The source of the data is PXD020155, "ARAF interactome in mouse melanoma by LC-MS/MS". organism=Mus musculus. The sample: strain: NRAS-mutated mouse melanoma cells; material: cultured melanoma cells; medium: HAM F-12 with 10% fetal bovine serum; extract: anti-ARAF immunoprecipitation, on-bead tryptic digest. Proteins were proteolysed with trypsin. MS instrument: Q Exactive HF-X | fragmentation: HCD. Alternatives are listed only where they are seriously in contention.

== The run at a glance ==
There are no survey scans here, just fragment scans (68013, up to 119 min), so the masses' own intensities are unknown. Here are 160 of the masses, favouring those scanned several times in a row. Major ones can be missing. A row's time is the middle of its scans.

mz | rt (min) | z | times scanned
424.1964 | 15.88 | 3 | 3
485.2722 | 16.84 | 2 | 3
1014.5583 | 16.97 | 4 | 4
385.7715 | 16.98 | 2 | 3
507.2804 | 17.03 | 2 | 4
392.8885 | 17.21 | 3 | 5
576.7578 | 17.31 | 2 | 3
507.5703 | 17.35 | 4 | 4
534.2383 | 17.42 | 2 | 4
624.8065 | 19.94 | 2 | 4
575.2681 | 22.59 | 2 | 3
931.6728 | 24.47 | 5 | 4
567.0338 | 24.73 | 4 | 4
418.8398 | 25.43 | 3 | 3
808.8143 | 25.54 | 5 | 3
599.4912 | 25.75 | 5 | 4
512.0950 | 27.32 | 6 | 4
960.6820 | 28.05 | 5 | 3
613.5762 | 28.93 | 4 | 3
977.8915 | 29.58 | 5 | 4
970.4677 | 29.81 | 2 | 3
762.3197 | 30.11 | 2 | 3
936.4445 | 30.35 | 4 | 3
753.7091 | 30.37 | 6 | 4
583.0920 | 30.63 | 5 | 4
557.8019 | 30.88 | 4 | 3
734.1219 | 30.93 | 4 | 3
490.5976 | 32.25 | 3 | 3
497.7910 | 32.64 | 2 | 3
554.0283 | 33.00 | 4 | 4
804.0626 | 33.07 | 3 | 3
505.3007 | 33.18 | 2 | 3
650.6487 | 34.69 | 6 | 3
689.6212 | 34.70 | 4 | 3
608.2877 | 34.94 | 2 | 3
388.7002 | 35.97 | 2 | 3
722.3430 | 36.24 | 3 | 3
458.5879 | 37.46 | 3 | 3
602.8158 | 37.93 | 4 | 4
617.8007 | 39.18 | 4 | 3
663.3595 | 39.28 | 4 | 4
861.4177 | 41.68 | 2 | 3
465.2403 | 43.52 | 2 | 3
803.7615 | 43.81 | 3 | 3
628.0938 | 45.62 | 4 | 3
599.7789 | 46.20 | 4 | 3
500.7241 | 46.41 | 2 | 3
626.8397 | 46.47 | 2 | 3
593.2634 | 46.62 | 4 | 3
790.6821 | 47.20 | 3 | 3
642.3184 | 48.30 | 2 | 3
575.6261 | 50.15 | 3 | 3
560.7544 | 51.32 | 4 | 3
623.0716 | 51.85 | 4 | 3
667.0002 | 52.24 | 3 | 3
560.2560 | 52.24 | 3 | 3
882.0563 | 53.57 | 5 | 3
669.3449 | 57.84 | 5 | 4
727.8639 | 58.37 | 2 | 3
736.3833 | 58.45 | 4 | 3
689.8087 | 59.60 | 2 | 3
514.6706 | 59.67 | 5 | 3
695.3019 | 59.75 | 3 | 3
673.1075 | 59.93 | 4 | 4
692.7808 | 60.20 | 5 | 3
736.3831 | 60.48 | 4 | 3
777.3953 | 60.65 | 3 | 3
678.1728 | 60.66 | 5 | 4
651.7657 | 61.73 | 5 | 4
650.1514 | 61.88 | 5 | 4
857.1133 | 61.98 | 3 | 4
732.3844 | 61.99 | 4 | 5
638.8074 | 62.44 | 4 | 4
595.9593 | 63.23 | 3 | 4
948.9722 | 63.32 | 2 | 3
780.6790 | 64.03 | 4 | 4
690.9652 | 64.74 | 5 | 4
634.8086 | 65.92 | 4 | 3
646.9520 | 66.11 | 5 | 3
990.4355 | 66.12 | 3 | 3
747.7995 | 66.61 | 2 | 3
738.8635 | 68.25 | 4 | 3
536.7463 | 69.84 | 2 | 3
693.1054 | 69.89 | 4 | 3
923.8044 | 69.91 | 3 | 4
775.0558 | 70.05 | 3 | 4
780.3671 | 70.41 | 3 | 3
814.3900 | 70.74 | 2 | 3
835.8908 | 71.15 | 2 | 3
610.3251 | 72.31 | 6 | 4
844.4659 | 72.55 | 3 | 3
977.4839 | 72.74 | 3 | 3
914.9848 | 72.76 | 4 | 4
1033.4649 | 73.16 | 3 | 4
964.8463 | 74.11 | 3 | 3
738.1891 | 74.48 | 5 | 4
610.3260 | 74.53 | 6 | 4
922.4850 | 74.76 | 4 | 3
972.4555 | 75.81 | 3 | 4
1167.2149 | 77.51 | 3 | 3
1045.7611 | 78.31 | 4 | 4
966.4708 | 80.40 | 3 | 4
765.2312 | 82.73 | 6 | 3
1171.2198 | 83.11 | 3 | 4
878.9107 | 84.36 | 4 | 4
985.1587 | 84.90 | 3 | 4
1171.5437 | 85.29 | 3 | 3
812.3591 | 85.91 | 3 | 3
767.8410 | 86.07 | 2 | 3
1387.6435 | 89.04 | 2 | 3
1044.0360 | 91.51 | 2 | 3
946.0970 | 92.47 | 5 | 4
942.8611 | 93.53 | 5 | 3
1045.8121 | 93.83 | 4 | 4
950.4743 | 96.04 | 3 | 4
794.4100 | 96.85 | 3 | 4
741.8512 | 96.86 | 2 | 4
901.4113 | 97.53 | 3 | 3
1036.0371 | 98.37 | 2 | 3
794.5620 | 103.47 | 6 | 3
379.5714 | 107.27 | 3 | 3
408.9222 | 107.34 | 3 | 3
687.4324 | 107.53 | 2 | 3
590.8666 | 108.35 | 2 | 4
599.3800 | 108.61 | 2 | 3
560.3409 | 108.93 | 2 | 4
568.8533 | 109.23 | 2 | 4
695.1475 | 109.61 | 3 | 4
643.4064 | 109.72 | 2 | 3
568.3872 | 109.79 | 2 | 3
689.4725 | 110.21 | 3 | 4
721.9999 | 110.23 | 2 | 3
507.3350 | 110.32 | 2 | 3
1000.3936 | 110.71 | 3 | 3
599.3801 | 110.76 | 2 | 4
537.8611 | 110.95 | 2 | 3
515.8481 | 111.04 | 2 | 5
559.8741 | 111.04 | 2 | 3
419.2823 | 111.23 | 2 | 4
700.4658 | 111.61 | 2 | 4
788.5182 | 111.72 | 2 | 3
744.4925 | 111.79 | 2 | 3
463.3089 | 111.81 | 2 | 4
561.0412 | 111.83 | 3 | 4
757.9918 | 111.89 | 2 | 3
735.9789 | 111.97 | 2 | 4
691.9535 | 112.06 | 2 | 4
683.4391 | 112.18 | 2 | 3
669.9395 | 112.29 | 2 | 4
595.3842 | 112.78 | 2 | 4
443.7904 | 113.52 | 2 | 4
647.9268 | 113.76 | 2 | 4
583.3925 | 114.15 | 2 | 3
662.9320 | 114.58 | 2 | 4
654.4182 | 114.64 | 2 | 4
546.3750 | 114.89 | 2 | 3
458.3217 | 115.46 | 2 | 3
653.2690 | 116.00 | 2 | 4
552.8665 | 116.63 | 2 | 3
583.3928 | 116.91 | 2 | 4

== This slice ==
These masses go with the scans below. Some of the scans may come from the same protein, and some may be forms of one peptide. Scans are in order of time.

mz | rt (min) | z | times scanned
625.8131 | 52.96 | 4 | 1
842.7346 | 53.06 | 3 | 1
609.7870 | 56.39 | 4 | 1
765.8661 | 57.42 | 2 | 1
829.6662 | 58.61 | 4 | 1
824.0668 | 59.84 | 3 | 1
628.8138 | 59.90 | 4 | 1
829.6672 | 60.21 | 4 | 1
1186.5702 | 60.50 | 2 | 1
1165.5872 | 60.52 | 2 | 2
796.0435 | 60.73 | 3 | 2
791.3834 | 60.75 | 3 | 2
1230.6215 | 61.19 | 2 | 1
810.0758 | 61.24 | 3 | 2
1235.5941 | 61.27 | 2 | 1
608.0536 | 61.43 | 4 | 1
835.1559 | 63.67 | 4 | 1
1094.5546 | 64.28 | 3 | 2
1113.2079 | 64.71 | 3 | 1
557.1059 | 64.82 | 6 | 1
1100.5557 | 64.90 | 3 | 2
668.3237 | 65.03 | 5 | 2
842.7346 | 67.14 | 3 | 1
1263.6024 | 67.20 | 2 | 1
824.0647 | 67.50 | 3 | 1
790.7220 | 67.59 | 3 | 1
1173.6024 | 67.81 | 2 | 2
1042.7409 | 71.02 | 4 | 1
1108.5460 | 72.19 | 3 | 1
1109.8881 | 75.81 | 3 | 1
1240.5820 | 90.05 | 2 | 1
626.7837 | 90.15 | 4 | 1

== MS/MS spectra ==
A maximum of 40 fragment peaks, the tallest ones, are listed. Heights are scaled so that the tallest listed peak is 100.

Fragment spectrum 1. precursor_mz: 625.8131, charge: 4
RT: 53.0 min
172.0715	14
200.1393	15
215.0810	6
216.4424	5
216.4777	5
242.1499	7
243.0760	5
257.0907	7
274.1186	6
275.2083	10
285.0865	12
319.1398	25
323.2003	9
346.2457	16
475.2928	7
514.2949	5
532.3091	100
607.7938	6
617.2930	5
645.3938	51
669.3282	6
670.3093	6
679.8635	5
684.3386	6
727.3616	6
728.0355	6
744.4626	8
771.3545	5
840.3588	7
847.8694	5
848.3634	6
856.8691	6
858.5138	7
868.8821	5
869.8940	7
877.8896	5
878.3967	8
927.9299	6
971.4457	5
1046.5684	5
What each peak is:
- y(2) +KK, 275.2083
- y(3) +A, 346.2457
- y(4) +E, 475.2928
- y(5) +G, 532.3091
- y(6) +L, 645.3938
- y(6)^2, 323.2003
- y(7) +V, 744.4626
- y(8) +N, 858.5138
- y(13)^2, 679.8635
- y(20)^3, 728.0355
- b(2) +NG, 172.0715
- b(3) +F, 319.1398
- y(5)-H2O, 514.2949
- b(16)-H2O^2, 869.8940
- int AK, 200.1393
- int IQ, 242.1499
First choice: NGFIQSLKDDPSQSTNVLGEAKK with an aluminium ion in place of three protons (+23.958 Da) (unlocalised)
Confidence: highly likely

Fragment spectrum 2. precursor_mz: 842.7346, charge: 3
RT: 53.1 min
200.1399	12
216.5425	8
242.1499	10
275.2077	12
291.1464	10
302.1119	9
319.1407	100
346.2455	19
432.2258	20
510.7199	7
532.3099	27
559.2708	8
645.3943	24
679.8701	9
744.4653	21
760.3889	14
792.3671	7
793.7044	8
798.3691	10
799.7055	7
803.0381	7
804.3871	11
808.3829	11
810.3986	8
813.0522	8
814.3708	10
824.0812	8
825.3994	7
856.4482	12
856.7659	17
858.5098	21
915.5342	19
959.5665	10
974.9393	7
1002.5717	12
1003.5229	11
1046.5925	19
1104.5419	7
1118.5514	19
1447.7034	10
What each peak is:
- y(20)^2, 1104.5419
- b(3) +NGF, 319.1407
- b(4) +I, 432.2258
- b(9), 1003.5229
- b(10) +D, 1118.5514
- b(3)-NH3, 302.1119
- a(3), 291.1464
First choice: NGFIQSLKDDPSQS(ph)ANVLGEAQK
Confidence: less likely
Other contenders: NGFIQSLKDDPS(ph)QSANVLGEAQK (less likely)

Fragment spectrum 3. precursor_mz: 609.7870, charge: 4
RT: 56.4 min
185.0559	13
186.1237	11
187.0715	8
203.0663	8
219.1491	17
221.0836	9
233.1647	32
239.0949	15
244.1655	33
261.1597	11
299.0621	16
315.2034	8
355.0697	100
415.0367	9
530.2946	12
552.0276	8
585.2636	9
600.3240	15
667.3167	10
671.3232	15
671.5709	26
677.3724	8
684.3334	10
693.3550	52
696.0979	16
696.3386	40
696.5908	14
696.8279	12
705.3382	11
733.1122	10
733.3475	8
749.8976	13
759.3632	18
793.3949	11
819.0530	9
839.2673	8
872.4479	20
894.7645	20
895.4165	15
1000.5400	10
What each peak is:
- y(2) +PK, 244.1655
- y(3) +A, 315.2034
- y(5) +SQ, 530.2946
- y(7) +ND, 759.3632
- y(8) +L, 872.4479
- y(9) +K, 1000.5400
- y(11)^2 +AQ, 600.3240
- y(13)^2 +GE, 693.3550
- y(14)^2 +L, 749.8976
- b(8), 839.2673
- int PSQSAN, 585.2636
First choice: DDPSQSANVLGEAQKLNDSQAPK, carrying an aluminium ion in place of three protons (+23.958 Da) at an undetermined site
Confidence: about even

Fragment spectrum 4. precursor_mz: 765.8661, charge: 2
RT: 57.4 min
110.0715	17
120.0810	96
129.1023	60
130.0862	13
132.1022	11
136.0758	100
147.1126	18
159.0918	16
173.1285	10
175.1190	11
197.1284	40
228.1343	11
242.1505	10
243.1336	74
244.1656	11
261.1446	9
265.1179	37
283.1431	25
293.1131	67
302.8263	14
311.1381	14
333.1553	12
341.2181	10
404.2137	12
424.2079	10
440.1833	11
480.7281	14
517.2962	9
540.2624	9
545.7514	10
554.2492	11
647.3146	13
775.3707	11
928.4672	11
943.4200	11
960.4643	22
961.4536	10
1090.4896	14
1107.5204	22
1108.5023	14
What each peak is:
- y(1) +I, 132.1022
- y(2) +E, 261.1446
- y(3) +Y, 424.2079
- b(5), 647.3146
- b(6) +Q, 775.3707
- b(8) +NA, 960.4643
- b(8)^2, 480.7281
- b(9) +F, 1107.5204
- y(2)-H2O, 243.1336
- b(8)-NH3, 943.4200
- b(9)-NH3, 1090.4896
- b(9)-NH3^2, 545.7514
- int YE-CO, 265.1179
- int FY-CO, 283.1431
- int YE, 293.1131
- int FY, 311.1381
- int NAF, 333.1553
- int FYE, 440.1833
- Imm-F, 120.0810
- Imm-Y, 136.0758
First choice: FNKEQQNAFYEI
Confidence: almost certain

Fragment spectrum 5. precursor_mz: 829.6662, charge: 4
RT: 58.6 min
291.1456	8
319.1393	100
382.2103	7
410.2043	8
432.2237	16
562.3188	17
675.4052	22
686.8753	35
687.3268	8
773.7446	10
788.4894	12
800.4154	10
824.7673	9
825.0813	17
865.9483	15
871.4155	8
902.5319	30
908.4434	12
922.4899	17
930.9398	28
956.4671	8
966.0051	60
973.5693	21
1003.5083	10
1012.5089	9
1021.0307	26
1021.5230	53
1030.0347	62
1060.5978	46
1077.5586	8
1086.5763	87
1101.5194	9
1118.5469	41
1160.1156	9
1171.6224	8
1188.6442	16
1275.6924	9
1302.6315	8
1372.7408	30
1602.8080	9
What each peak is:
- b(3) +NGF, 319.1393
- b(4) +I, 432.2237
- b(10), 1118.5469
- b(12) +PS, 1302.6315
- y(8)-NH3, 871.4155
- b(10)-NH3, 1101.5194
- a(3), 291.1456
First choice: NGFIQSLKDDPSQSANVLGEAQKLNDSQAP(ox)K
Confidence: less likely

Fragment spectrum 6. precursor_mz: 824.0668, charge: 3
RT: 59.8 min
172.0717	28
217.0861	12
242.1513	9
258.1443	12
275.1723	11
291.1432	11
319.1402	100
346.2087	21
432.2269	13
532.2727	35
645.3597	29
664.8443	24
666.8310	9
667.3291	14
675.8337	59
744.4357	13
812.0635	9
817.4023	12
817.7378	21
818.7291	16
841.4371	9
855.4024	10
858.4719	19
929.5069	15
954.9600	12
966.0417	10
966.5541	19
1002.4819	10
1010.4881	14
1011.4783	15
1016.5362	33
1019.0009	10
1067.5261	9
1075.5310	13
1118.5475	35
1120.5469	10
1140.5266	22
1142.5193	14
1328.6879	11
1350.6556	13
What each peak is:
- y(2) +QK, 275.1723
- y(3) +A, 346.2087
- y(5) +GE, 532.2727
- y(6) +L, 645.3597
- y(7) +V, 744.4357
- y(8) +N, 858.4719
- y(9) +A, 929.5069
- y(10) +S, 1016.5362
- y(13) +PSQ, 1328.6879
- y(13)^2, 664.8443
- b(2) +NG, 172.0717
- b(3) +F, 319.1402
- b(4) +I, 432.2269
- b(10), 1142.5193
- y(2)-NH3, 258.1443
- y(8)-NH3, 841.4371
- y(19)-NH3^2, 1011.4783
- y(20)-H2O^2, 1067.5261
- a(3), 291.1432
- int IQ, 242.1513
First choice: NGFIQSLKDDPSQSANVLGEAQK and an aluminium ion in place of three protons (+23.958 Da), position not fixed by the fragments
Confidence: highly likely

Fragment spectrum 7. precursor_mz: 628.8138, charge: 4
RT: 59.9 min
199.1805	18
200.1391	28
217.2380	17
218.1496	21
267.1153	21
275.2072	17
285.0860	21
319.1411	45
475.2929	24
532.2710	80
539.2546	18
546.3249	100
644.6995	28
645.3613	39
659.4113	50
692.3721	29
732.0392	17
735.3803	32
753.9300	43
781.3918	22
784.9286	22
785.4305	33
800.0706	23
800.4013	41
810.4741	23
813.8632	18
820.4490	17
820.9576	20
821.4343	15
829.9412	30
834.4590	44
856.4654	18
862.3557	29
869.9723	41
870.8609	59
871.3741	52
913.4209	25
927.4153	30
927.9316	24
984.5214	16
What each peak is:
- y(2) +KK, 275.2072
- y(4) +EA, 475.2929
- y(5) +A, 546.3249
- y(6) +L, 659.4113
- y(20)^3, 732.0392
- y(22)^3 +GF, 800.0706
- b(3) +NGF, 319.1411
- b(15)^2, 813.8632
- b(17)^2 +NL, 927.4153
- b(16)-NH3^2, 862.3557
- y(22)^3 isotope, 800.4013
First choice: NGFIQSLKDDPSQSANLLAEAKK + a calcium ion in place of two protons (+37.947 Da) (site open)
Confidence: about even

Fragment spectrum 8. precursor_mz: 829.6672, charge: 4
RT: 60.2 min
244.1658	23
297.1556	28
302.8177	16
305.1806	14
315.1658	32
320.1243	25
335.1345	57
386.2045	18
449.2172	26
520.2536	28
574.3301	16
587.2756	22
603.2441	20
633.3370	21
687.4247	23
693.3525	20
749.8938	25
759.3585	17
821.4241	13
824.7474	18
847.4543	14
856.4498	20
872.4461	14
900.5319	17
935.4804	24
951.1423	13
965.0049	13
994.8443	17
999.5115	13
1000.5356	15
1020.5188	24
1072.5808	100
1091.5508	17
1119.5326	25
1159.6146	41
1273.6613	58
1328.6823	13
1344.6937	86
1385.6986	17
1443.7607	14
What each peak is: none
First choice: no confident match

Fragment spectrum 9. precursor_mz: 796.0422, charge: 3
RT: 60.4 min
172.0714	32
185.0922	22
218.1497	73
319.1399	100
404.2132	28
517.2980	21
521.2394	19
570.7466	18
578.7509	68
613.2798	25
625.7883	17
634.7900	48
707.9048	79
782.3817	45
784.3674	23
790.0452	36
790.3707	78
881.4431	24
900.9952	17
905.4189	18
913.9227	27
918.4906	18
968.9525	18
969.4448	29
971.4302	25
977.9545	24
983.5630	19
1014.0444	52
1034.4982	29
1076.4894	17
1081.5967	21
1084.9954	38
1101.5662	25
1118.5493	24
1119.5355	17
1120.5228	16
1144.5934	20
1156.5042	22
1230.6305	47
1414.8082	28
What each peak is:
- y(2) +AK, 218.1497
- y(4) +GE, 404.2132
- y(5) +L, 517.2980
- y(9), 918.4906
- y(12) +PSQ, 1230.6305
- y(17)^2, 913.9227
- y(18)^2 +Q, 977.9545
- y(19)^2 +I, 1034.4982
- b(2) +NG, 172.0714
- b(3) +F, 319.1399
- b(10), 1156.5042
- b(10)^2, 578.7509
- b(20)^2, 1084.9954
- y(17)-NH3^2, 905.4189
- y(18)-H2O^2, 968.9525
- y(18)-NH3^2, 969.4448
- prec-H2O^3, 790.0452
- prec-NH3^3, 790.3707
- int PS, 185.0922
First choice: NGFIQSLKDDPSQSTNVLGEAK and a calcium ion in place of two protons (+37.947 Da), position not fixed by the fragments
Confidence: about even

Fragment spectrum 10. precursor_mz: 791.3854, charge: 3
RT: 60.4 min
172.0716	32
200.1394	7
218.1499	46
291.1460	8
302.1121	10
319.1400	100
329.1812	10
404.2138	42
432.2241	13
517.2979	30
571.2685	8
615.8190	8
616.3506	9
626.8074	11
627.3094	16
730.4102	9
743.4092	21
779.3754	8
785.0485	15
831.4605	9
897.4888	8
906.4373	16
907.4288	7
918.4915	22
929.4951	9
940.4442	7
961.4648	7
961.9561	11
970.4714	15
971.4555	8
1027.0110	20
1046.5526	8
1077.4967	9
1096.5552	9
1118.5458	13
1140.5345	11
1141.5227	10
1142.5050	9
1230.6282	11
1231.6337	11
Relative to scan 1, this peptide measures about 128.09 Da lighter. Recurring here: scan 1's b(2) and b(3). Shifted by that mass, divided by the ion's charge: scan 1's y(3) to 218.1499 (y(2) here), y(5) to 404.2138 (y(4) here), y(6) to 517.2979 (y(5) here), y(8) to 730.4102 (y(7) here), y(13)^2 to 615.8190 (y(12)^2 here).
What each peak is:
- y(2) +AK, 218.1499
- y(4) +GE, 404.2138
- y(5) +L, 517.2979
- y(7) +NV, 730.4102
- y(8) +T, 831.4605
- y(9) +S, 918.4915
- y(10) +Q, 1046.5526
- y(12) +PS, 1230.6282
- y(12)^2, 615.8190
- b(2) +NG, 172.0716
- b(3) +F, 319.1400
- b(4) +I, 432.2241
- b(10), 1142.5050
- y(2)-H2O, 200.1394
- y(3)-H2O, 329.1812
- y(18)-H2O^2, 961.9561
- b(3)-NH3, 302.1121
- a(3), 291.1460
- y(12) isotope, 1231.6337
First choice: NGFIQSLKDDPSQSTNVLGEAK plus an aluminium ion in place of three protons (+23.958 Da), site not determined
Confidence: highly likely

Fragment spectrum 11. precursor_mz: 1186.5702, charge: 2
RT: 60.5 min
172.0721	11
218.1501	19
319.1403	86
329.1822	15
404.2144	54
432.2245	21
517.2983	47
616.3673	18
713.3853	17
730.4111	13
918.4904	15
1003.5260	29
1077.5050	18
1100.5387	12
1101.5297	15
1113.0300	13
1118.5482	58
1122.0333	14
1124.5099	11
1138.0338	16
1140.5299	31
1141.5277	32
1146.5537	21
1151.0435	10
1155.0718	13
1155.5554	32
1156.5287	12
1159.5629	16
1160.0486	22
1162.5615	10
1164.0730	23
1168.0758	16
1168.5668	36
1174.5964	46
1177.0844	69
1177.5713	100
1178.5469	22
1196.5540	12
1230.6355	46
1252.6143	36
Same neutral mass as scan 10, at another charge and at about the same time. Recurring here: scan 10's b(3), b(4), y(2), y(4), y(5), y(7), y(9) and y(12).
What each peak is:
- y(2) +AK, 218.1501
- y(4) +GE, 404.2144
- y(5) +L, 517.2983
- y(6) +V, 616.3673
- y(7) +N, 730.4111
- y(9) +ST, 918.4904
- y(12) +PSQ, 1230.6355
- b(2) +NG, 172.0721
- b(3) +F, 319.1403
- b(4) +I, 432.2245
- b(9), 1003.5260
- y(3)-H2O, 329.1822
- y(7)-NH3, 713.3853
- prec-H2O^2, 1177.5713
First choice: NGFIQSLKDDPSQSTNVLGEAK with an aluminium ion in place of three protons (+23.958 Da) (unlocalised)
Confidence: highly likely

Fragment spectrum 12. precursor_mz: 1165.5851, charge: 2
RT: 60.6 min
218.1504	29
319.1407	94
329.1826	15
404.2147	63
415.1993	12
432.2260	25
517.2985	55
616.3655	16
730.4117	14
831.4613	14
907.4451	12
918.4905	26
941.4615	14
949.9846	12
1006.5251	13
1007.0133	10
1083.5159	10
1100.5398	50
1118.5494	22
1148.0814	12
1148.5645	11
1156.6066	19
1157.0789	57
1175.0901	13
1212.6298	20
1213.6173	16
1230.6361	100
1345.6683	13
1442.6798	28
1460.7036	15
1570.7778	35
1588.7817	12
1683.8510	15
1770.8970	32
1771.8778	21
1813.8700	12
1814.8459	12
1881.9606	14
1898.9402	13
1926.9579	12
What each peak is: none
First choice: not identified

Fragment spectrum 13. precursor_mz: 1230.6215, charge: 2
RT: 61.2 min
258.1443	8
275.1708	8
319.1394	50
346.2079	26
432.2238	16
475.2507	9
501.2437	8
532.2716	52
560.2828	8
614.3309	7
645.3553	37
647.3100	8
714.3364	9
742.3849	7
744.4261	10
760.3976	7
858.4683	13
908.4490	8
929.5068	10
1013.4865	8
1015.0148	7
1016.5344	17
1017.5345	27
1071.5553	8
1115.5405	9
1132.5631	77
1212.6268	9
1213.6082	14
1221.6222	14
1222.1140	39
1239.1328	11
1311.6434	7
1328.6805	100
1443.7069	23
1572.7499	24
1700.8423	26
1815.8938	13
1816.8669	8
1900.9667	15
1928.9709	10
What each peak is: none
First choice: not identified

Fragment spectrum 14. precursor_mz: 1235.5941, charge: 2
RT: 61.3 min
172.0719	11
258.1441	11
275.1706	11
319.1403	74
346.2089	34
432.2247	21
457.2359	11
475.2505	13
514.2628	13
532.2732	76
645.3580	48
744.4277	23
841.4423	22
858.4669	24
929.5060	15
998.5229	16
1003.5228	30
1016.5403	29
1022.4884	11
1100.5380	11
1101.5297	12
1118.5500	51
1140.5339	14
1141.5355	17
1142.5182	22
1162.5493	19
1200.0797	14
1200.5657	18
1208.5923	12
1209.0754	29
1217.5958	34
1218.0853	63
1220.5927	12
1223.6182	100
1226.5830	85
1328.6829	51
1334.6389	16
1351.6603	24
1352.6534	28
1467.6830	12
The same neutral mass as scan 6, in a different charge state. Recurring here: scan 6's y(3), y(5), y(6), y(7), y(8), y(9), y(10) and y(13).
What each peak is:
- y(2) +QK, 275.1706
- y(3) +A, 346.2089
- y(4) +E, 475.2505
- y(5) +G, 532.2732
- y(6) +L, 645.3580
- y(7) +V, 744.4277
- y(8) +N, 858.4669
- y(9) +A, 929.5060
- y(10) +S, 1016.5403
- y(13) +PSQ, 1328.6829
- b(2) +NG, 172.0719
- b(3) +F, 319.1403
- b(4) +I, 432.2247
- b(9), 1003.5228
- b(22)^2, 1162.5493
- y(2)-NH3, 258.1441
- y(5)-H2O, 514.2628
- y(8)-NH3, 841.4423
- y(10)-H2O, 998.5229
- prec-H2O^2, 1226.5830
First choice: NGFIQSLKDDPSQSANVLGEAQK plus an aluminium ion in place of three protons (+23.958 Da), site not determined
Confidence: highly likely

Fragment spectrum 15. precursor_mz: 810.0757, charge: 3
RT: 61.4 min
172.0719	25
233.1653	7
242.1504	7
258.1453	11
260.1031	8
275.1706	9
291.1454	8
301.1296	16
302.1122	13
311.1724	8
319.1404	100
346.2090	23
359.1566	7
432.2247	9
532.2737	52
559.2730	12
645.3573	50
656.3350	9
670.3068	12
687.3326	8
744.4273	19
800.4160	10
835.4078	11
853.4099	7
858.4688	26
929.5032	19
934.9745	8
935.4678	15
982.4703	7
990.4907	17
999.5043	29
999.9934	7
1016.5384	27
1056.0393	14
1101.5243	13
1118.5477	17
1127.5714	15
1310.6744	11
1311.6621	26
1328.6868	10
Against scan 14, the neutral mass is about 41.97 Da lighter. The peaks in common include scan 14's y(2), y(3), y(5), y(6), y(7), y(8), y(9) and y(10).
What each peak is:
- y(2) +QK, 275.1706
- y(3) +A, 346.2090
- y(5) +GE, 532.2737
- y(6) +L, 645.3573
- y(7) +V, 744.4273
- y(8) +N, 858.4688
- y(9) +A, 929.5032
- y(10) +S, 1016.5384
- y(13) +PS(-h2o)Q, 1310.6744
- y(18)^2, 934.9745
- b(2) +NG, 172.0719
- b(3) +F, 319.1404
- b(4) +I, 432.2247
- b(10), 1118.5477
- y(2)-NH3, 258.1453
- y(10)-NH3, 999.5043
- y(11)-NH3, 1127.5714
- y(19)-NH3^2, 990.4907
- b(3)-H2O, 301.1296
- b(3)-NH3, 302.1122
- b(10)-NH3, 1101.5243
- a(3), 291.1454
- int IQ, 242.1504
- int KDD, 359.1566
- y(18)^2 isotope, 935.4678
First choice: NGFIQSLKDDPS(-h2o)QSANVLGEAQK
Confidence: more likely than not

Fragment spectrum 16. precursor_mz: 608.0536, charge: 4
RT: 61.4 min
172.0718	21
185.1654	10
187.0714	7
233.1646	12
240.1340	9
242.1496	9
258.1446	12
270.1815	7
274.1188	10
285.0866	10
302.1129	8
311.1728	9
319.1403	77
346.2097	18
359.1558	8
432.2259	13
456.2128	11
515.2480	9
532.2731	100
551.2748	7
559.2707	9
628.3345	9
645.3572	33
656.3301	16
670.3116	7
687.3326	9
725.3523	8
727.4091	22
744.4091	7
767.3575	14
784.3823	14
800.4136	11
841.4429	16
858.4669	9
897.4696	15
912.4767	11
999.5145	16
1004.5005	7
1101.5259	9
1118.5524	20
What each peak is: none
First choice: no reliable match

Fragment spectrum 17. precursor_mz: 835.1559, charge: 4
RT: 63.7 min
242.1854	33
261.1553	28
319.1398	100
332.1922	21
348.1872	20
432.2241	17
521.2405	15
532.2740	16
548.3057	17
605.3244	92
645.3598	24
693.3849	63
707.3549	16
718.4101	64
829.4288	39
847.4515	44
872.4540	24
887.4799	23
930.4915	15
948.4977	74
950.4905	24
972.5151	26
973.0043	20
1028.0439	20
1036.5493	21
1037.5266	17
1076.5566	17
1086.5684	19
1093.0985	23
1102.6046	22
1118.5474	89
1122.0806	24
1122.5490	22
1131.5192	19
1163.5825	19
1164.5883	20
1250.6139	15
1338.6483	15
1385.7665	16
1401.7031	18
What each peak is:
- y(8), 872.4540
- b(3) +NGF, 319.1398
- b(4) +I, 432.2241
- b(10), 1118.5474
- b(25)-NH3^2, 1338.6483
First choice: NGFIQSLKDDPSQSANVLGEAQKLNDSQAPK and a calcium ion in place of two protons (+37.947 Da), position not fixed by the fragments
Confidence: about even

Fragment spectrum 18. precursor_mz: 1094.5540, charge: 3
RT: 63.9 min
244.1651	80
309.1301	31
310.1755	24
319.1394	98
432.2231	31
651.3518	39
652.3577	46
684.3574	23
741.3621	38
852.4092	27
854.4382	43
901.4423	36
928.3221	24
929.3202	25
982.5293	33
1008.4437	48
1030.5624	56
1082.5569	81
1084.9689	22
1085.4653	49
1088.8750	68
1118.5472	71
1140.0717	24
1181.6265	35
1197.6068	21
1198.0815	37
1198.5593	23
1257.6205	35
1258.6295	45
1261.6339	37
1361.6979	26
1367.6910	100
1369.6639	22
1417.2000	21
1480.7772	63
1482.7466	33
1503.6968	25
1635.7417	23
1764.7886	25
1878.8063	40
What each peak is:
- y(2) +PK, 244.1651
- y(7), 741.3621
- y(8) +L, 854.4382
- y(9) +K, 982.5293
- y(11) +AQ, 1181.6265
- y(13) +GE, 1367.6910
- y(13)^2, 684.3574
- y(14) +L, 1480.7772
- y(21)^2, 1082.5569
- y(22)^2 +D, 1140.0717
- y(24)^2 +KD, 1261.6339
- y(26)^2 +SL, 1361.6979
- b(3) +NGF, 319.1394
- b(4) +I, 432.2231
- b(10), 1118.5472
- b(17)^2, 901.4423
- y(27)-NH3^2, 1417.2000
- b(11)-H2O, 1197.6068
- b(11)-NH3, 1198.5593
- prec-NH3^3, 1088.8750
First choice: NGFIQSLKDDPSQSANVLGEAQKLND(-h2o)SQAPK
Confidence: less likely
Other contenders: NGFIQSLKDDPSQSANVLGEAQKLNDS(-h2o)QAPK (less likely)

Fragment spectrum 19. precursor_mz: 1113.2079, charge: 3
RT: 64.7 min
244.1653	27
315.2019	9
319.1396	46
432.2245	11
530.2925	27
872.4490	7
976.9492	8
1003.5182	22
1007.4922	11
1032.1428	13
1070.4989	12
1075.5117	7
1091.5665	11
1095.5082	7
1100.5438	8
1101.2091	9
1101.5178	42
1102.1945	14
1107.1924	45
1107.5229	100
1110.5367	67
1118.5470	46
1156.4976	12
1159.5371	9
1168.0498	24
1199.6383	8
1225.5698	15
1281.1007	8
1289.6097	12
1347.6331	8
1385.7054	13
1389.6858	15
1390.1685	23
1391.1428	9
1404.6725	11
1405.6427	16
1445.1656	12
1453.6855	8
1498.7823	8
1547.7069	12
What each peak is: none
First choice: no peptide assigned

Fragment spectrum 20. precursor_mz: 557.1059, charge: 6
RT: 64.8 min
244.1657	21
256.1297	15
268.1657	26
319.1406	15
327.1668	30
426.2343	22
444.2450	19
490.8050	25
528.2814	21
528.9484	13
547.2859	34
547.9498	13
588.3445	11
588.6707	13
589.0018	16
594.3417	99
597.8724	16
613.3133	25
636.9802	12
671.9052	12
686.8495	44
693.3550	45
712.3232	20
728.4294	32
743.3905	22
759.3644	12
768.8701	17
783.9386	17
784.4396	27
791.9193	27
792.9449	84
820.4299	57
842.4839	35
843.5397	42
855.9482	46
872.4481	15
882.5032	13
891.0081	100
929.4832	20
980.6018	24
What each peak is:
- y(2) +PK, 244.1657
- y(7), 759.3644
- y(8) +L, 872.4481
- y(13)^2, 712.3232
- y(14)^2 +L, 768.8701
- b(3) +NGF, 319.1406
- y(4)-NH3, 426.2343
First choice: NGFIQSLKDDPSQSANVLGEAQKLNDSQAPK with a calcium ion in place of two protons (+37.947 Da); the site is not settled
Confidence: about even

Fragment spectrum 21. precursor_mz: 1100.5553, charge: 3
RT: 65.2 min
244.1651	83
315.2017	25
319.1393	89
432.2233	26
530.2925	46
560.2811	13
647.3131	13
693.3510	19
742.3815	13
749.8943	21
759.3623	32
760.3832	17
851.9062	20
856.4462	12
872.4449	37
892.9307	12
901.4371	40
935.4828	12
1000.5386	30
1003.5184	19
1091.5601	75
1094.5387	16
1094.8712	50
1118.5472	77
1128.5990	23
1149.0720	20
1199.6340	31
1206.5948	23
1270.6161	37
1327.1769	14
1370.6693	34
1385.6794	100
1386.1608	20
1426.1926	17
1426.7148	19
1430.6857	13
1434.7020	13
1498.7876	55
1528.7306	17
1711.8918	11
Against scan 14, the neutral mass is about 829.47 Da heavier. The peaks in common include scan 14's b(3), b(4) and b(9).
What each peak is:
- y(2) +PK, 244.1651
- y(3) +A, 315.2017
- y(5) +SQ, 530.2925
- y(7) +ND, 759.3623
- y(8) +L, 872.4449
- y(9) +K, 1000.5386
- y(10) +Q, 1128.5990
- y(11) +A, 1199.6340
- y(13)^2 +GE, 693.3510
- y(14) +L, 1498.7876
- y(14)^2, 749.8943
- y(16) +NV, 1711.8918
- y(16)^2, 856.4462
- y(18)^2 +SA, 935.4828
- y(21)^2 +PSQ, 1091.5601
- y(22)^2 +D, 1149.0720
- y(25)^2 +LKD, 1327.1769
- b(3) +NGF, 319.1393
- b(4) +I, 432.2233
- b(5) +Q, 560.2811
- b(6) +S, 647.3131
- b(9) +LKD, 1003.5184
- b(10) +D, 1118.5472
- b(13) +PSQ, 1430.6857
- b(16)^2 +SAN, 851.9062
- b(17)^2 +V, 901.4371
- y(27)-NH3^2, 1426.1926
- b(7)-H2O, 742.3815
- b(17)-NH3^2, 892.9307
- prec-H2O^3, 1094.5387
- prec-NH3^3, 1094.8712
First choice: NGFIQSLKDDPSQSANVLGEAQKLNDSQAPK
Confidence: almost certain

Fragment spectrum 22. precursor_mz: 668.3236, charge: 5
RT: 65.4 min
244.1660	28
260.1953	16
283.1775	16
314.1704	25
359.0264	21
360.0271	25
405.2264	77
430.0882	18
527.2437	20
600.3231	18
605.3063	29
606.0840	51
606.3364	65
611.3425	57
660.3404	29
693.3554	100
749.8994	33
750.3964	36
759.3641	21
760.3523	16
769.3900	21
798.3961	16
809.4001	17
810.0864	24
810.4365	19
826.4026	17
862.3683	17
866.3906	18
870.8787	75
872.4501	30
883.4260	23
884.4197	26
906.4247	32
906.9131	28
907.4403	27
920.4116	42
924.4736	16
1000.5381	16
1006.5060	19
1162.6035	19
What each peak is:
- y(2) +PK, 244.1660
- y(7), 759.3641
- y(8) +L, 872.4501
- y(9) +K, 1000.5381
- y(11)^2 +AQ, 600.3231
- y(13)^2 +GE, 693.3554
- y(14)^2 +L, 749.8994
- b(16)^2, 870.8787
- b(17)^2 +V, 920.4116
- b(16)-NH3^2, 862.3683
- y(14)^2 isotope, 750.3964
First choice: NGFIQSLKDDPSQSANVLGEAQKLNDSQAPK + a calcium ion in place of two protons (+37.947 Da) (site open)
Confidence: about even

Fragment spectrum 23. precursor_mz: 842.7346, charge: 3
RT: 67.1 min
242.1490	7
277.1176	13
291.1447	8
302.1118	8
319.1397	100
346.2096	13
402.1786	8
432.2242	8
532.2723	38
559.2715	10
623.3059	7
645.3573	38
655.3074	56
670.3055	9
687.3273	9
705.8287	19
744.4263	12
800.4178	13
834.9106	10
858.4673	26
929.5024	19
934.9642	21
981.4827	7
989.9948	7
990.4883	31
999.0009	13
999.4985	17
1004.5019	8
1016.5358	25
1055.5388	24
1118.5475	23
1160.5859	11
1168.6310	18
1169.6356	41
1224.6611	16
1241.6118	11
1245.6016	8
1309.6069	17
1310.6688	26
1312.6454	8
Relative to scan 6, the neutral mass is about 56.00 Da heavier. The peaks in common include scan 6's b(4), y(3), y(5), y(6), y(7), y(8), y(9) and y(10).
What each peak is:
- y(3) +AQK, 346.2096
- y(5) +GE, 532.2723
- y(6) +L, 645.3573
- y(7) +V, 744.4263
- y(8) +N, 858.4673
- y(9) +A, 929.5024
- y(10) +S, 1016.5358
- b(3) +NGF, 319.1397
- b(4) +I, 432.2242
- b(10), 1118.5475
- y(13)-H3PO4, 1310.6688
- y(16)-H3PO4^2, 834.9106
- y(18)-H3PO4^2, 934.9642
- y(19)-H3PO4^2, 999.0009
- y(20)-H3PO4^2, 1055.5388
- b(3)-NH3, 302.1118
- a(3), 291.1447
- int IQ, 242.1490
- y(19)-H3PO4^2 isotope, 999.4985
First choice: NGFIQSLKDDPS(ph)QSANVLGEAQK
Confidence: highly likely

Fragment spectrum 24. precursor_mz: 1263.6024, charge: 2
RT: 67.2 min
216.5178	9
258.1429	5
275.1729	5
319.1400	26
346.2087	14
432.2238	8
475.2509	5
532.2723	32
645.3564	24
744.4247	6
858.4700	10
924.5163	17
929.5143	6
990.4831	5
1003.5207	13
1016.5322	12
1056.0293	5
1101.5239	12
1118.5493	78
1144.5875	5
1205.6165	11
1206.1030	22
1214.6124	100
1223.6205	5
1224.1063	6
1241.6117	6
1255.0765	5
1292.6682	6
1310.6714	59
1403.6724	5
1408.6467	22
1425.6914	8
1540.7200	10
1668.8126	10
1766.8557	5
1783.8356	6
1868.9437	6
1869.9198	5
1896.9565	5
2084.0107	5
The same neutral mass as scan 23, at another charge and at about the same time. Shared peaks include that scan's b(4), b(10), y(3), y(5), y(6), y(7), y(8) and y(10).
What each peak is:
- y(2) +QK, 275.1729
- y(3) +A, 346.2087
- y(4) +E, 475.2509
- y(5) +G, 532.2723
- y(6) +L, 645.3564
- y(7) +V, 744.4247
- y(8) +N, 858.4700
- y(10) +SA, 1016.5322
- y(11) +Q, 1144.5875
- y(13) +PS(ph), 1408.6467
- b(3) +NGF, 319.1400
- b(4) +I, 432.2238
- b(9), 1003.5207
- b(10) +D, 1118.5493
- y(2)-NH3, 258.1429
- y(13)-H3PO4, 1310.6714
- y(14)-H3PO4, 1425.6914
- y(15)-H3PO4, 1540.7200
- y(16)-H3PO4, 1668.8126
- y(18)-H3PO4, 1868.9437
- b(10)-NH3, 1101.5239
- b(18)-H3PO4, 1896.9565
- prec-H3PO4^2, 1214.6124
- prec-NH3^2, 1255.0765
First choice: NGFIQSLKDDPS(ph)QSANVLGEAQK
Confidence: highly likely

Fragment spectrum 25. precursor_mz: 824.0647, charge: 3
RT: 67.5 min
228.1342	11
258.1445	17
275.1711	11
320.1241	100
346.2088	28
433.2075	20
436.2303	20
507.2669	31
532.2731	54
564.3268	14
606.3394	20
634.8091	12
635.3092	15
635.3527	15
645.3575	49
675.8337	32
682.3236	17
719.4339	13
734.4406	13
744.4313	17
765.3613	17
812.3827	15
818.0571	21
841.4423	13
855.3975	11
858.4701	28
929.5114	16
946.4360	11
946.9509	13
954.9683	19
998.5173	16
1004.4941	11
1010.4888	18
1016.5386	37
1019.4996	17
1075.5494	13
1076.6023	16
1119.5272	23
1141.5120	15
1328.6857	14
What each peak is:
- y(2) +QK, 275.1711
- y(3) +A, 346.2088
- y(5) +GE, 532.2731
- y(6) +L, 645.3575
- y(7) +V, 744.4313
- y(8) +N, 858.4701
- y(9) +A, 929.5114
- y(10) +S, 1016.5386
- y(13) +PSQ, 1328.6857
- y(2)-NH3, 258.1445
- y(8)-NH3, 841.4423
- y(18)-H2O^2, 946.9509
- prec-H2O^3, 818.0571
First choice: NGFIQSLKDDPSQSANVLGEAQK plus an aluminium ion in place of three protons (+23.958 Da), site not determined
Confidence: about even

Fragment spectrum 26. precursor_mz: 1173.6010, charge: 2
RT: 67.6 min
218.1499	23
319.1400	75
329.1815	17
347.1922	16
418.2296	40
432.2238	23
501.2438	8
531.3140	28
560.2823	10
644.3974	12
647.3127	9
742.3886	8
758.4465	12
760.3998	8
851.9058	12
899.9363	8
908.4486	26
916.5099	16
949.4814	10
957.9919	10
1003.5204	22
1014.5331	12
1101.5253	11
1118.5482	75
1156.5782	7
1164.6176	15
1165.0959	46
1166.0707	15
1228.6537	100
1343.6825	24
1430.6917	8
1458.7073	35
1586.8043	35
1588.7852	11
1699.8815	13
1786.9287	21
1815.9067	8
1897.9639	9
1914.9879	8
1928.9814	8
What each peak is:
- y(2) +AK, 218.1499
- y(3) +E, 347.1922
- y(4) +A, 418.2296
- y(5) +L, 531.3140
- y(6) +L, 644.3974
- y(7) +N, 758.4465
- y(9) +SA, 916.5099
- y(12) +PSQ, 1228.6537
- y(13) +D, 1343.6825
- y(14) +D, 1458.7073
- y(15) +K, 1586.8043
- y(16) +L, 1699.8815
- y(17) +S, 1786.9287
- y(18) +Q, 1914.9879
- y(18)^2, 957.9919
- y(19)^2 +I, 1014.5331
- b(3) +NGF, 319.1400
- b(4) +I, 432.2238
- b(5) +Q, 560.2823
- b(6) +S, 647.3127
- b(7) +L, 760.3998
- b(9) +KD, 1003.5204
- b(10) +D, 1118.5482
- b(13) +PSQ, 1430.6917
- b(16)^2 +SAN, 851.9058
- b(17)^2 +L, 908.4486
- b(18) +L, 1928.9814
- y(3)-H2O, 329.1815
- y(18)-NH3, 1897.9639
- y(18)-NH3^2, 949.4814
- b(7)-H2O, 742.3886
- b(10)-NH3, 1101.5253
- b(17)-NH3^2, 899.9363
- prec-NH3^2, 1165.0959
First choice: NGFIQSLKDDPSQSANLLAEAK
Confidence: almost certain

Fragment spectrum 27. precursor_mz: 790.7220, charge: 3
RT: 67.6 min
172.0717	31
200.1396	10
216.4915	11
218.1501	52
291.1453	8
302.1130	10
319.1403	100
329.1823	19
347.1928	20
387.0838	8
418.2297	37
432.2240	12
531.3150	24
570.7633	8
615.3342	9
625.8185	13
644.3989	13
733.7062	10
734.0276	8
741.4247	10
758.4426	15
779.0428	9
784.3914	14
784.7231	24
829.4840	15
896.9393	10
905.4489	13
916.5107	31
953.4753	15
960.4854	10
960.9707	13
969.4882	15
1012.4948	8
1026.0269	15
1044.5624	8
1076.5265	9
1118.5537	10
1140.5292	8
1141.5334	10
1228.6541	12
Against scan 26, this peptide measures about 23.96 Da heavier. Shared peaks include scan 26's y(2), y(3), y(4), y(5), y(6), y(7), y(9) and y(12).
What each peak is:
- y(2) +AK, 218.1501
- y(3) +E, 347.1928
- y(4) +A, 418.2297
- y(5) +L, 531.3150
- y(6) +L, 644.3989
- y(7) +N, 758.4426
- y(8) +A, 829.4840
- y(9) +S, 916.5107
- y(10) +Q, 1044.5624
- y(12) +PS, 1228.6541
- y(20)^3, 733.7062
- b(2) +NG, 172.0717
- b(3) +F, 319.1403
- b(4) +I, 432.2240
- b(19)^2, 1012.4948
- y(2)-H2O, 200.1396
- y(3)-H2O, 329.1823
- y(17)-H2O^2, 896.9393
- y(18)-H2O^2, 960.9707
- b(3)-NH3, 302.1130
- a(3), 291.1453
- prec-H2O^3, 784.7231
First choice: NGFIQSLKDDPSQSANLLAEAK and an aluminium ion in place of three protons (+23.958 Da), position not fixed by the fragments
Confidence: highly likely

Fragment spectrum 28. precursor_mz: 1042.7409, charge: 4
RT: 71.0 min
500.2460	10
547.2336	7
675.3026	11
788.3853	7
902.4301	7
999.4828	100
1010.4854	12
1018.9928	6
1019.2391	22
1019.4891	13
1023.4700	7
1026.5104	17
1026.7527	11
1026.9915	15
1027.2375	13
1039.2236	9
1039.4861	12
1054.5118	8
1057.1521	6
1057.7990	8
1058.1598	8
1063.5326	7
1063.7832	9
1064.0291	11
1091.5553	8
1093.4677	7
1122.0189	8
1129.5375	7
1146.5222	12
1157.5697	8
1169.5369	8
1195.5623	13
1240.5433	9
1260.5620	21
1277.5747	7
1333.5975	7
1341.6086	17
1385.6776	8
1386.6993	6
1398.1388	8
What each peak is:
- y(5), 675.3026
- y(6) +L, 788.3853
- y(7) +N, 902.4301
- y(8) +P, 999.4828
- y(8)^2, 500.2460
- y(9) +M(ox), 1146.5222
- y(10) +N, 1260.5620
- b(10), 1054.5118
- b(11) +N(deam), 1169.5369
- b(20)^2, 1122.0189
- b(21)^2 +F, 1195.5623
- b(23)^2 +YE, 1341.6086
- b(24)^2 +I, 1398.1388
- b(27)^3 +LNM(ox), 1057.1521
First choice: LNESQAPKADN(deam)NFNKEQQNAFYEILNM(ox)PNLNEEQR
Confidence: about even
Other contenders: LNESQAPKADNNFN(deam)KEQQNAFYEILNM(ox)PNLNEEQR (less likely); LNESQAPKADNN(deam)FNKEQQNAFYEILNM(ox)PNLNEEQR (less likely); LNESQAPKADNNFNKEQQN(deam)AFYEILNM(ox)PNLNEEQR (less likely)

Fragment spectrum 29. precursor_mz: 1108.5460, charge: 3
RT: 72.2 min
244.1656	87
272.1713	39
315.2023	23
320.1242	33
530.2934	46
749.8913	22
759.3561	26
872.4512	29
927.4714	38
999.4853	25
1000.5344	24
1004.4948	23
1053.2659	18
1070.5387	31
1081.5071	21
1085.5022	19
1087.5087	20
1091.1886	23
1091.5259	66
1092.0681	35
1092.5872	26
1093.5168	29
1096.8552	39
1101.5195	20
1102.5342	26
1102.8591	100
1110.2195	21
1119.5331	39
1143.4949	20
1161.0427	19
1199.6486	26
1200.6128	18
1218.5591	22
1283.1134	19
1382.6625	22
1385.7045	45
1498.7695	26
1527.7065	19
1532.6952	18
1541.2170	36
What each peak is:
- y(2) +PK, 244.1656
- y(3) +A, 315.2023
- y(5) +SQ, 530.2934
- y(7) +ND, 759.3561
- y(8) +L, 872.4512
- y(9) +K, 1000.5344
- y(11) +AQ, 1199.6486
- y(13) +GE, 1385.7045
- y(14) +L, 1498.7695
- y(14)^2, 749.8913
- y(22)^2, 1161.0427
- y(23)^2 +D, 1218.5591
- y(26)^2 +SLK, 1382.6625
- b(24)^2, 1283.1134
- prec-H2O^3, 1102.5342
- prec-NH3^3, 1102.8591
First choice: NGFIQSLKDDPSQSANVLGEAQKLNDSQAPK with an aluminium ion in place of three protons (+23.958 Da) (unlocalised)
Confidence: about even

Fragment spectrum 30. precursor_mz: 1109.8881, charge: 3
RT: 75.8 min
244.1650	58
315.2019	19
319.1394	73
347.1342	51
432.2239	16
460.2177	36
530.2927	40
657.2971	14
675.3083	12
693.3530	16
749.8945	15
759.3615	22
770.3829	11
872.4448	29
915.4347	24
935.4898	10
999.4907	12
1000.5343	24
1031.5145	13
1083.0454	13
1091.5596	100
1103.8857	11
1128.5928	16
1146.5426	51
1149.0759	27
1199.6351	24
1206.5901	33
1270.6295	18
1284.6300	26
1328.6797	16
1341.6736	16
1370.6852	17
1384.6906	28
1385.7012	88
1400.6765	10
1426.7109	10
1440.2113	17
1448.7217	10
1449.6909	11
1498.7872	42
Against scan 21, this peptide measures about 28.00 Da heavier. The peaks in common include that scan's y(10), y(11), y(13)^2, y(14), y(14)^2, y(18)^2, y(21)^2 and y(22)^2. Shifted by that mass, divided by the ion's charge: scan 21's b(6) to 675.3083, b(9) to 1031.5145, b(10) to 1146.5426, b(17)^2 to 915.4347.
What each peak is:
- y(2) +PK, 244.1650
- y(3) +A, 315.2019
- y(5) +SQ, 530.2927
- y(7) +ND, 759.3615
- y(8) +L, 872.4448
- y(9) +K, 1000.5343
- y(10) +Q, 1128.5928
- y(11) +A, 1199.6351
- y(12) +E, 1328.6797
- y(13) +G, 1385.7012
- y(13)^2, 693.3530
- y(14) +L, 1498.7872
- y(14)^2, 749.8945
- y(18)^2, 935.4898
- y(21)^2 +PSQ, 1091.5596
- y(22)^2 +D, 1149.0759
- y(23)^2 +D, 1206.5901
- y(24)^2 +K, 1270.6295
- y(26)^2 +S(fo)L, 1384.6906
- y(27)^2 +Q, 1448.7217
- b(3) +NGF, 319.1394
- b(4) +I, 432.2239
- b(6) +QS(fo), 675.3083
- b(9) +LKD, 1031.5145
- b(10) +D, 1146.5426
- b(17)^2, 915.4347
- y(21)-NH3^2, 1083.0454
- y(27)-NH3^2, 1440.2113
- b(6)-H2O, 657.2971
- b(7)-H2O, 770.3829
- prec-H2O^3, 1103.8857
First choice: NGFIQS(fo)LKDDPSQSANVLGEAQKLNDSQAPK
Confidence: more likely than not
Other contenders: (fo)-NGFIQSLKDDPSQSANVLGEAQKLNDSQAPK (less likely)

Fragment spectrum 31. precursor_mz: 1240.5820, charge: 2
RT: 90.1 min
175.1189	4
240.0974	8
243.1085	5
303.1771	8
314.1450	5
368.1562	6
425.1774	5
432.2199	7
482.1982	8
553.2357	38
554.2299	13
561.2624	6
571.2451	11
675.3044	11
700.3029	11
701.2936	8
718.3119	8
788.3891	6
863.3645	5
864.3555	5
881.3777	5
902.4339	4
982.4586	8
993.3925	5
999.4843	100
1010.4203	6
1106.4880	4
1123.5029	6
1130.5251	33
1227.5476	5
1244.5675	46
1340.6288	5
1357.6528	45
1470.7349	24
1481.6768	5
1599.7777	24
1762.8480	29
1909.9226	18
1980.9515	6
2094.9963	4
What each peak is:
- y(1) +R, 175.1189
- y(2) +Q, 303.1771
- y(3) +E, 432.2199
- y(4) +E, 561.2624
- y(5) +N, 675.3044
- y(6) +L, 788.3891
- y(7) +N, 902.4339
- y(8) +P, 999.4843
- y(9) +M, 1130.5251
- y(10) +N, 1244.5675
- y(11) +L, 1357.6528
- y(12) +I, 1470.7349
- y(13) +E, 1599.7777
- y(14) +Y, 1762.8480
- y(15) +F, 1909.9226
- y(16) +A, 1980.9515
- y(17) +N, 2094.9963
- b(5), 571.2451
- b(6) +F, 718.3119
- b(7) +Y, 881.3777
- b(8) +E, 1010.4203
- b(9) +I, 1123.5029
- b(12) +LNM, 1481.6768
- y(8)-NH3, 982.4586
- y(10)-NH3, 1227.5476
- y(11)-NH3, 1340.6288
- b(2)-H2O, 240.0974
- b(3)-H2O, 368.1562
- b(4)-H2O, 482.1982
- b(5)-H2O, 553.2357
- b(6)-H2O, 700.3029
- b(6)-NH3, 701.2936
- b(7)-H2O, 863.3645
- b(7)-NH3, 864.3555
- b(8)-NH3, 993.3925
- b(9)-NH3, 1106.4880
- int QN, 243.1085
- int QNA, 314.1450
First choice: EQQNAFYEILNMPNLNEEQR
Confidence: almost certain

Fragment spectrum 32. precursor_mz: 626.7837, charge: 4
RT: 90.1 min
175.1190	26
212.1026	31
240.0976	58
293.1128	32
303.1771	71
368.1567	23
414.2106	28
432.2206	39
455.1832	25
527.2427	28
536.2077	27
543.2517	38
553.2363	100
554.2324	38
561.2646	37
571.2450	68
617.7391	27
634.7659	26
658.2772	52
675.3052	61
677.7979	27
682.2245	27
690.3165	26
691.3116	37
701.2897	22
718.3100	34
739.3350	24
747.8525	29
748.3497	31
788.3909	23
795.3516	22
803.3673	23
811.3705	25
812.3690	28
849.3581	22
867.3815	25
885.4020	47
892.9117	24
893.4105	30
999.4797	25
What each peak is: none
First choice: no confident match

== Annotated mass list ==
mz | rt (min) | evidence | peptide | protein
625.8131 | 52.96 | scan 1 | NGFIQSLKDDPSQSTNVLGEAKK plus an aluminium ion in place of three protons (+23.958 Da), site not determined | spa of Staphylococcus aureus, a contaminant
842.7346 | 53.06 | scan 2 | NGFIQSLKDDPSQS(ph)ANVLGEAQK (only a guess) | spa of Staphylococcus aureus, a contaminant, if the peptide is right
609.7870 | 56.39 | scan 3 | DDPSQSANVLGEAQKLNDSQAPK, carrying an aluminium ion in place of three protons (+23.958 Da) at an undetermined site (only a guess) | spa of Staphylococcus aureus, a contaminant, if the peptide is right
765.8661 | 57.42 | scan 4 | FNKEQQNAFYEI | spa of Staphylococcus aureus, a contaminant
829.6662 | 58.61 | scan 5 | NGFIQSLKDDPSQSANVLGEAQKLNDSQAP(ox)K (only a guess) | spa of Staphylococcus aureus, a contaminant, if the peptide is right
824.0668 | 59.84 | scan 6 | NGFIQSLKDDPSQSANVLGEAQK and an aluminium ion in place of three protons (+23.958 Da), position not fixed by the fragments | spa of Staphylococcus aureus, a contaminant
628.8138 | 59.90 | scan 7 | NGFIQSLKDDPSQSANLLAEAKK + a calcium ion in place of two protons (+37.947 Da) (site open) (only a guess) | spa of Staphylococcus aureus, a contaminant, if the peptide is right
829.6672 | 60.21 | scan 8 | unknown | -
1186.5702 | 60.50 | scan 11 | NGFIQSLKDDPSQSTNVLGEAK plus an aluminium ion in place of three protons (+23.958 Da), site not determined | spa of Staphylococcus aureus, a contaminant
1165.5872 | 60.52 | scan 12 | unknown | -
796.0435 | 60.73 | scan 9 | NGFIQSLKDDPSQSTNVLGEAK plus a calcium ion in place of two protons (+37.947 Da), site not determined (only a guess) | spa of Staphylococcus aureus, a contaminant, if the peptide is right
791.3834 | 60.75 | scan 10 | NGFIQSLKDDPSQSTNVLGEAK + an aluminium ion in place of three protons (+23.958 Da) (site open) | spa of Staphylococcus aureus, a contaminant
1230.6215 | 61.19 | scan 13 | unknown | -
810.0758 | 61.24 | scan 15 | NGFIQSLKDDPS(-h2o)QSANVLGEAQK (uncertain) | spa of Staphylococcus aureus, a contaminant, if the peptide is right
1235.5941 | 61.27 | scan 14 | NGFIQSLKDDPSQSANVLGEAQK and an aluminium ion in place of three protons (+23.958 Da), position not fixed by the fragments | spa of Staphylococcus aureus, a contaminant
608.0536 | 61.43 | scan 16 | unknown | -
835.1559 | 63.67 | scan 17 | NGFIQSLKDDPSQSANVLGEAQKLNDSQAPK plus a calcium ion in place of two protons (+37.947 Da), site not determined (only a guess) | spa of Staphylococcus aureus, a contaminant, if the peptide is right
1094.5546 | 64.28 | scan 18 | NGFIQSLKDDPSQSANVLGEAQKLND(-h2o)SQAPK (only a guess) | spa of Staphylococcus aureus, a contaminant, if the peptide is right
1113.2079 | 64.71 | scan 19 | unknown | -
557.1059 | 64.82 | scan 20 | NGFIQSLKDDPSQSANVLGEAQKLNDSQAPK with a calcium ion in place of two protons (+37.947 Da) (unlocalised) (only a guess) | spa of Staphylococcus aureus, a contaminant, if the peptide is right
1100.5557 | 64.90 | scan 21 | NGFIQSLKDDPSQSANVLGEAQKLNDSQAPK | spa of Staphylococcus aureus, a contaminant
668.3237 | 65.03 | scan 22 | NGFIQSLKDDPSQSANVLGEAQKLNDSQAPK + a calcium ion in place of two protons (+37.947 Da) (site open) (only a guess) | spa of Staphylococcus aureus, a contaminant, if the peptide is right
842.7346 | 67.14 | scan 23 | NGFIQSLKDDPS(ph)QSANVLGEAQK | spa of Staphylococcus aureus, a contaminant
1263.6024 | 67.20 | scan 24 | NGFIQSLKDDPS(ph)QSANVLGEAQK | spa of Staphylococcus aureus, a contaminant
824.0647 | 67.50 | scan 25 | NGFIQSLKDDPSQSANVLGEAQK and an aluminium ion in place of three protons (+23.958 Da), position not fixed by the fragments (only a guess) | spa of Staphylococcus aureus, a contaminant, if the peptide is right
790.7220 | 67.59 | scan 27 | NGFIQSLKDDPSQSANLLAEAK with an aluminium ion in place of three protons (+23.958 Da) (unlocalised) | spa of Staphylococcus aureus, a contaminant
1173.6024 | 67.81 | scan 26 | NGFIQSLKDDPSQSANLLAEAK | spa of Staphylococcus aureus, a contaminant
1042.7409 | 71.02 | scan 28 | LNESQAPKADN(deam)NFNKEQQNAFYEILNM(ox)PNLNEEQR (uncertain) | spa of Staphylococcus aureus, a contaminant, if the peptide is right
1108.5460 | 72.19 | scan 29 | NGFIQSLKDDPSQSANVLGEAQKLNDSQAPK plus an aluminium ion in place of three protons (+23.958 Da), site not determined (only a guess) | spa of Staphylococcus aureus, a contaminant, if the peptide is right
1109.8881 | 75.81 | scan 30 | NGFIQS(fo)LKDDPSQSANVLGEAQKLNDSQAPK (site uncertain) | spa of Staphylococcus aureus, a contaminant
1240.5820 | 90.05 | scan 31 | EQQNAFYEILNMPNLNEEQR | spa of Staphylococcus aureus, a contaminant
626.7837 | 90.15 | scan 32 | unknown | -

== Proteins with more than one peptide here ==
- Scans 1, 4, 6, 10, 11, 14, 21, 23, 24, 26, 27, 30 and 31: 7 peptides of Immunoglobulin G-binding protein A (spa, P38507, Staphylococcus aureus), a common contaminant. These scans cover residues 62-92, 123-145 and 158-202 of its 508 residues. Scans 2, 3, 5, 7, 9, 15, 17, 18, 20, 22, 25, 28 and 29 may belong here too.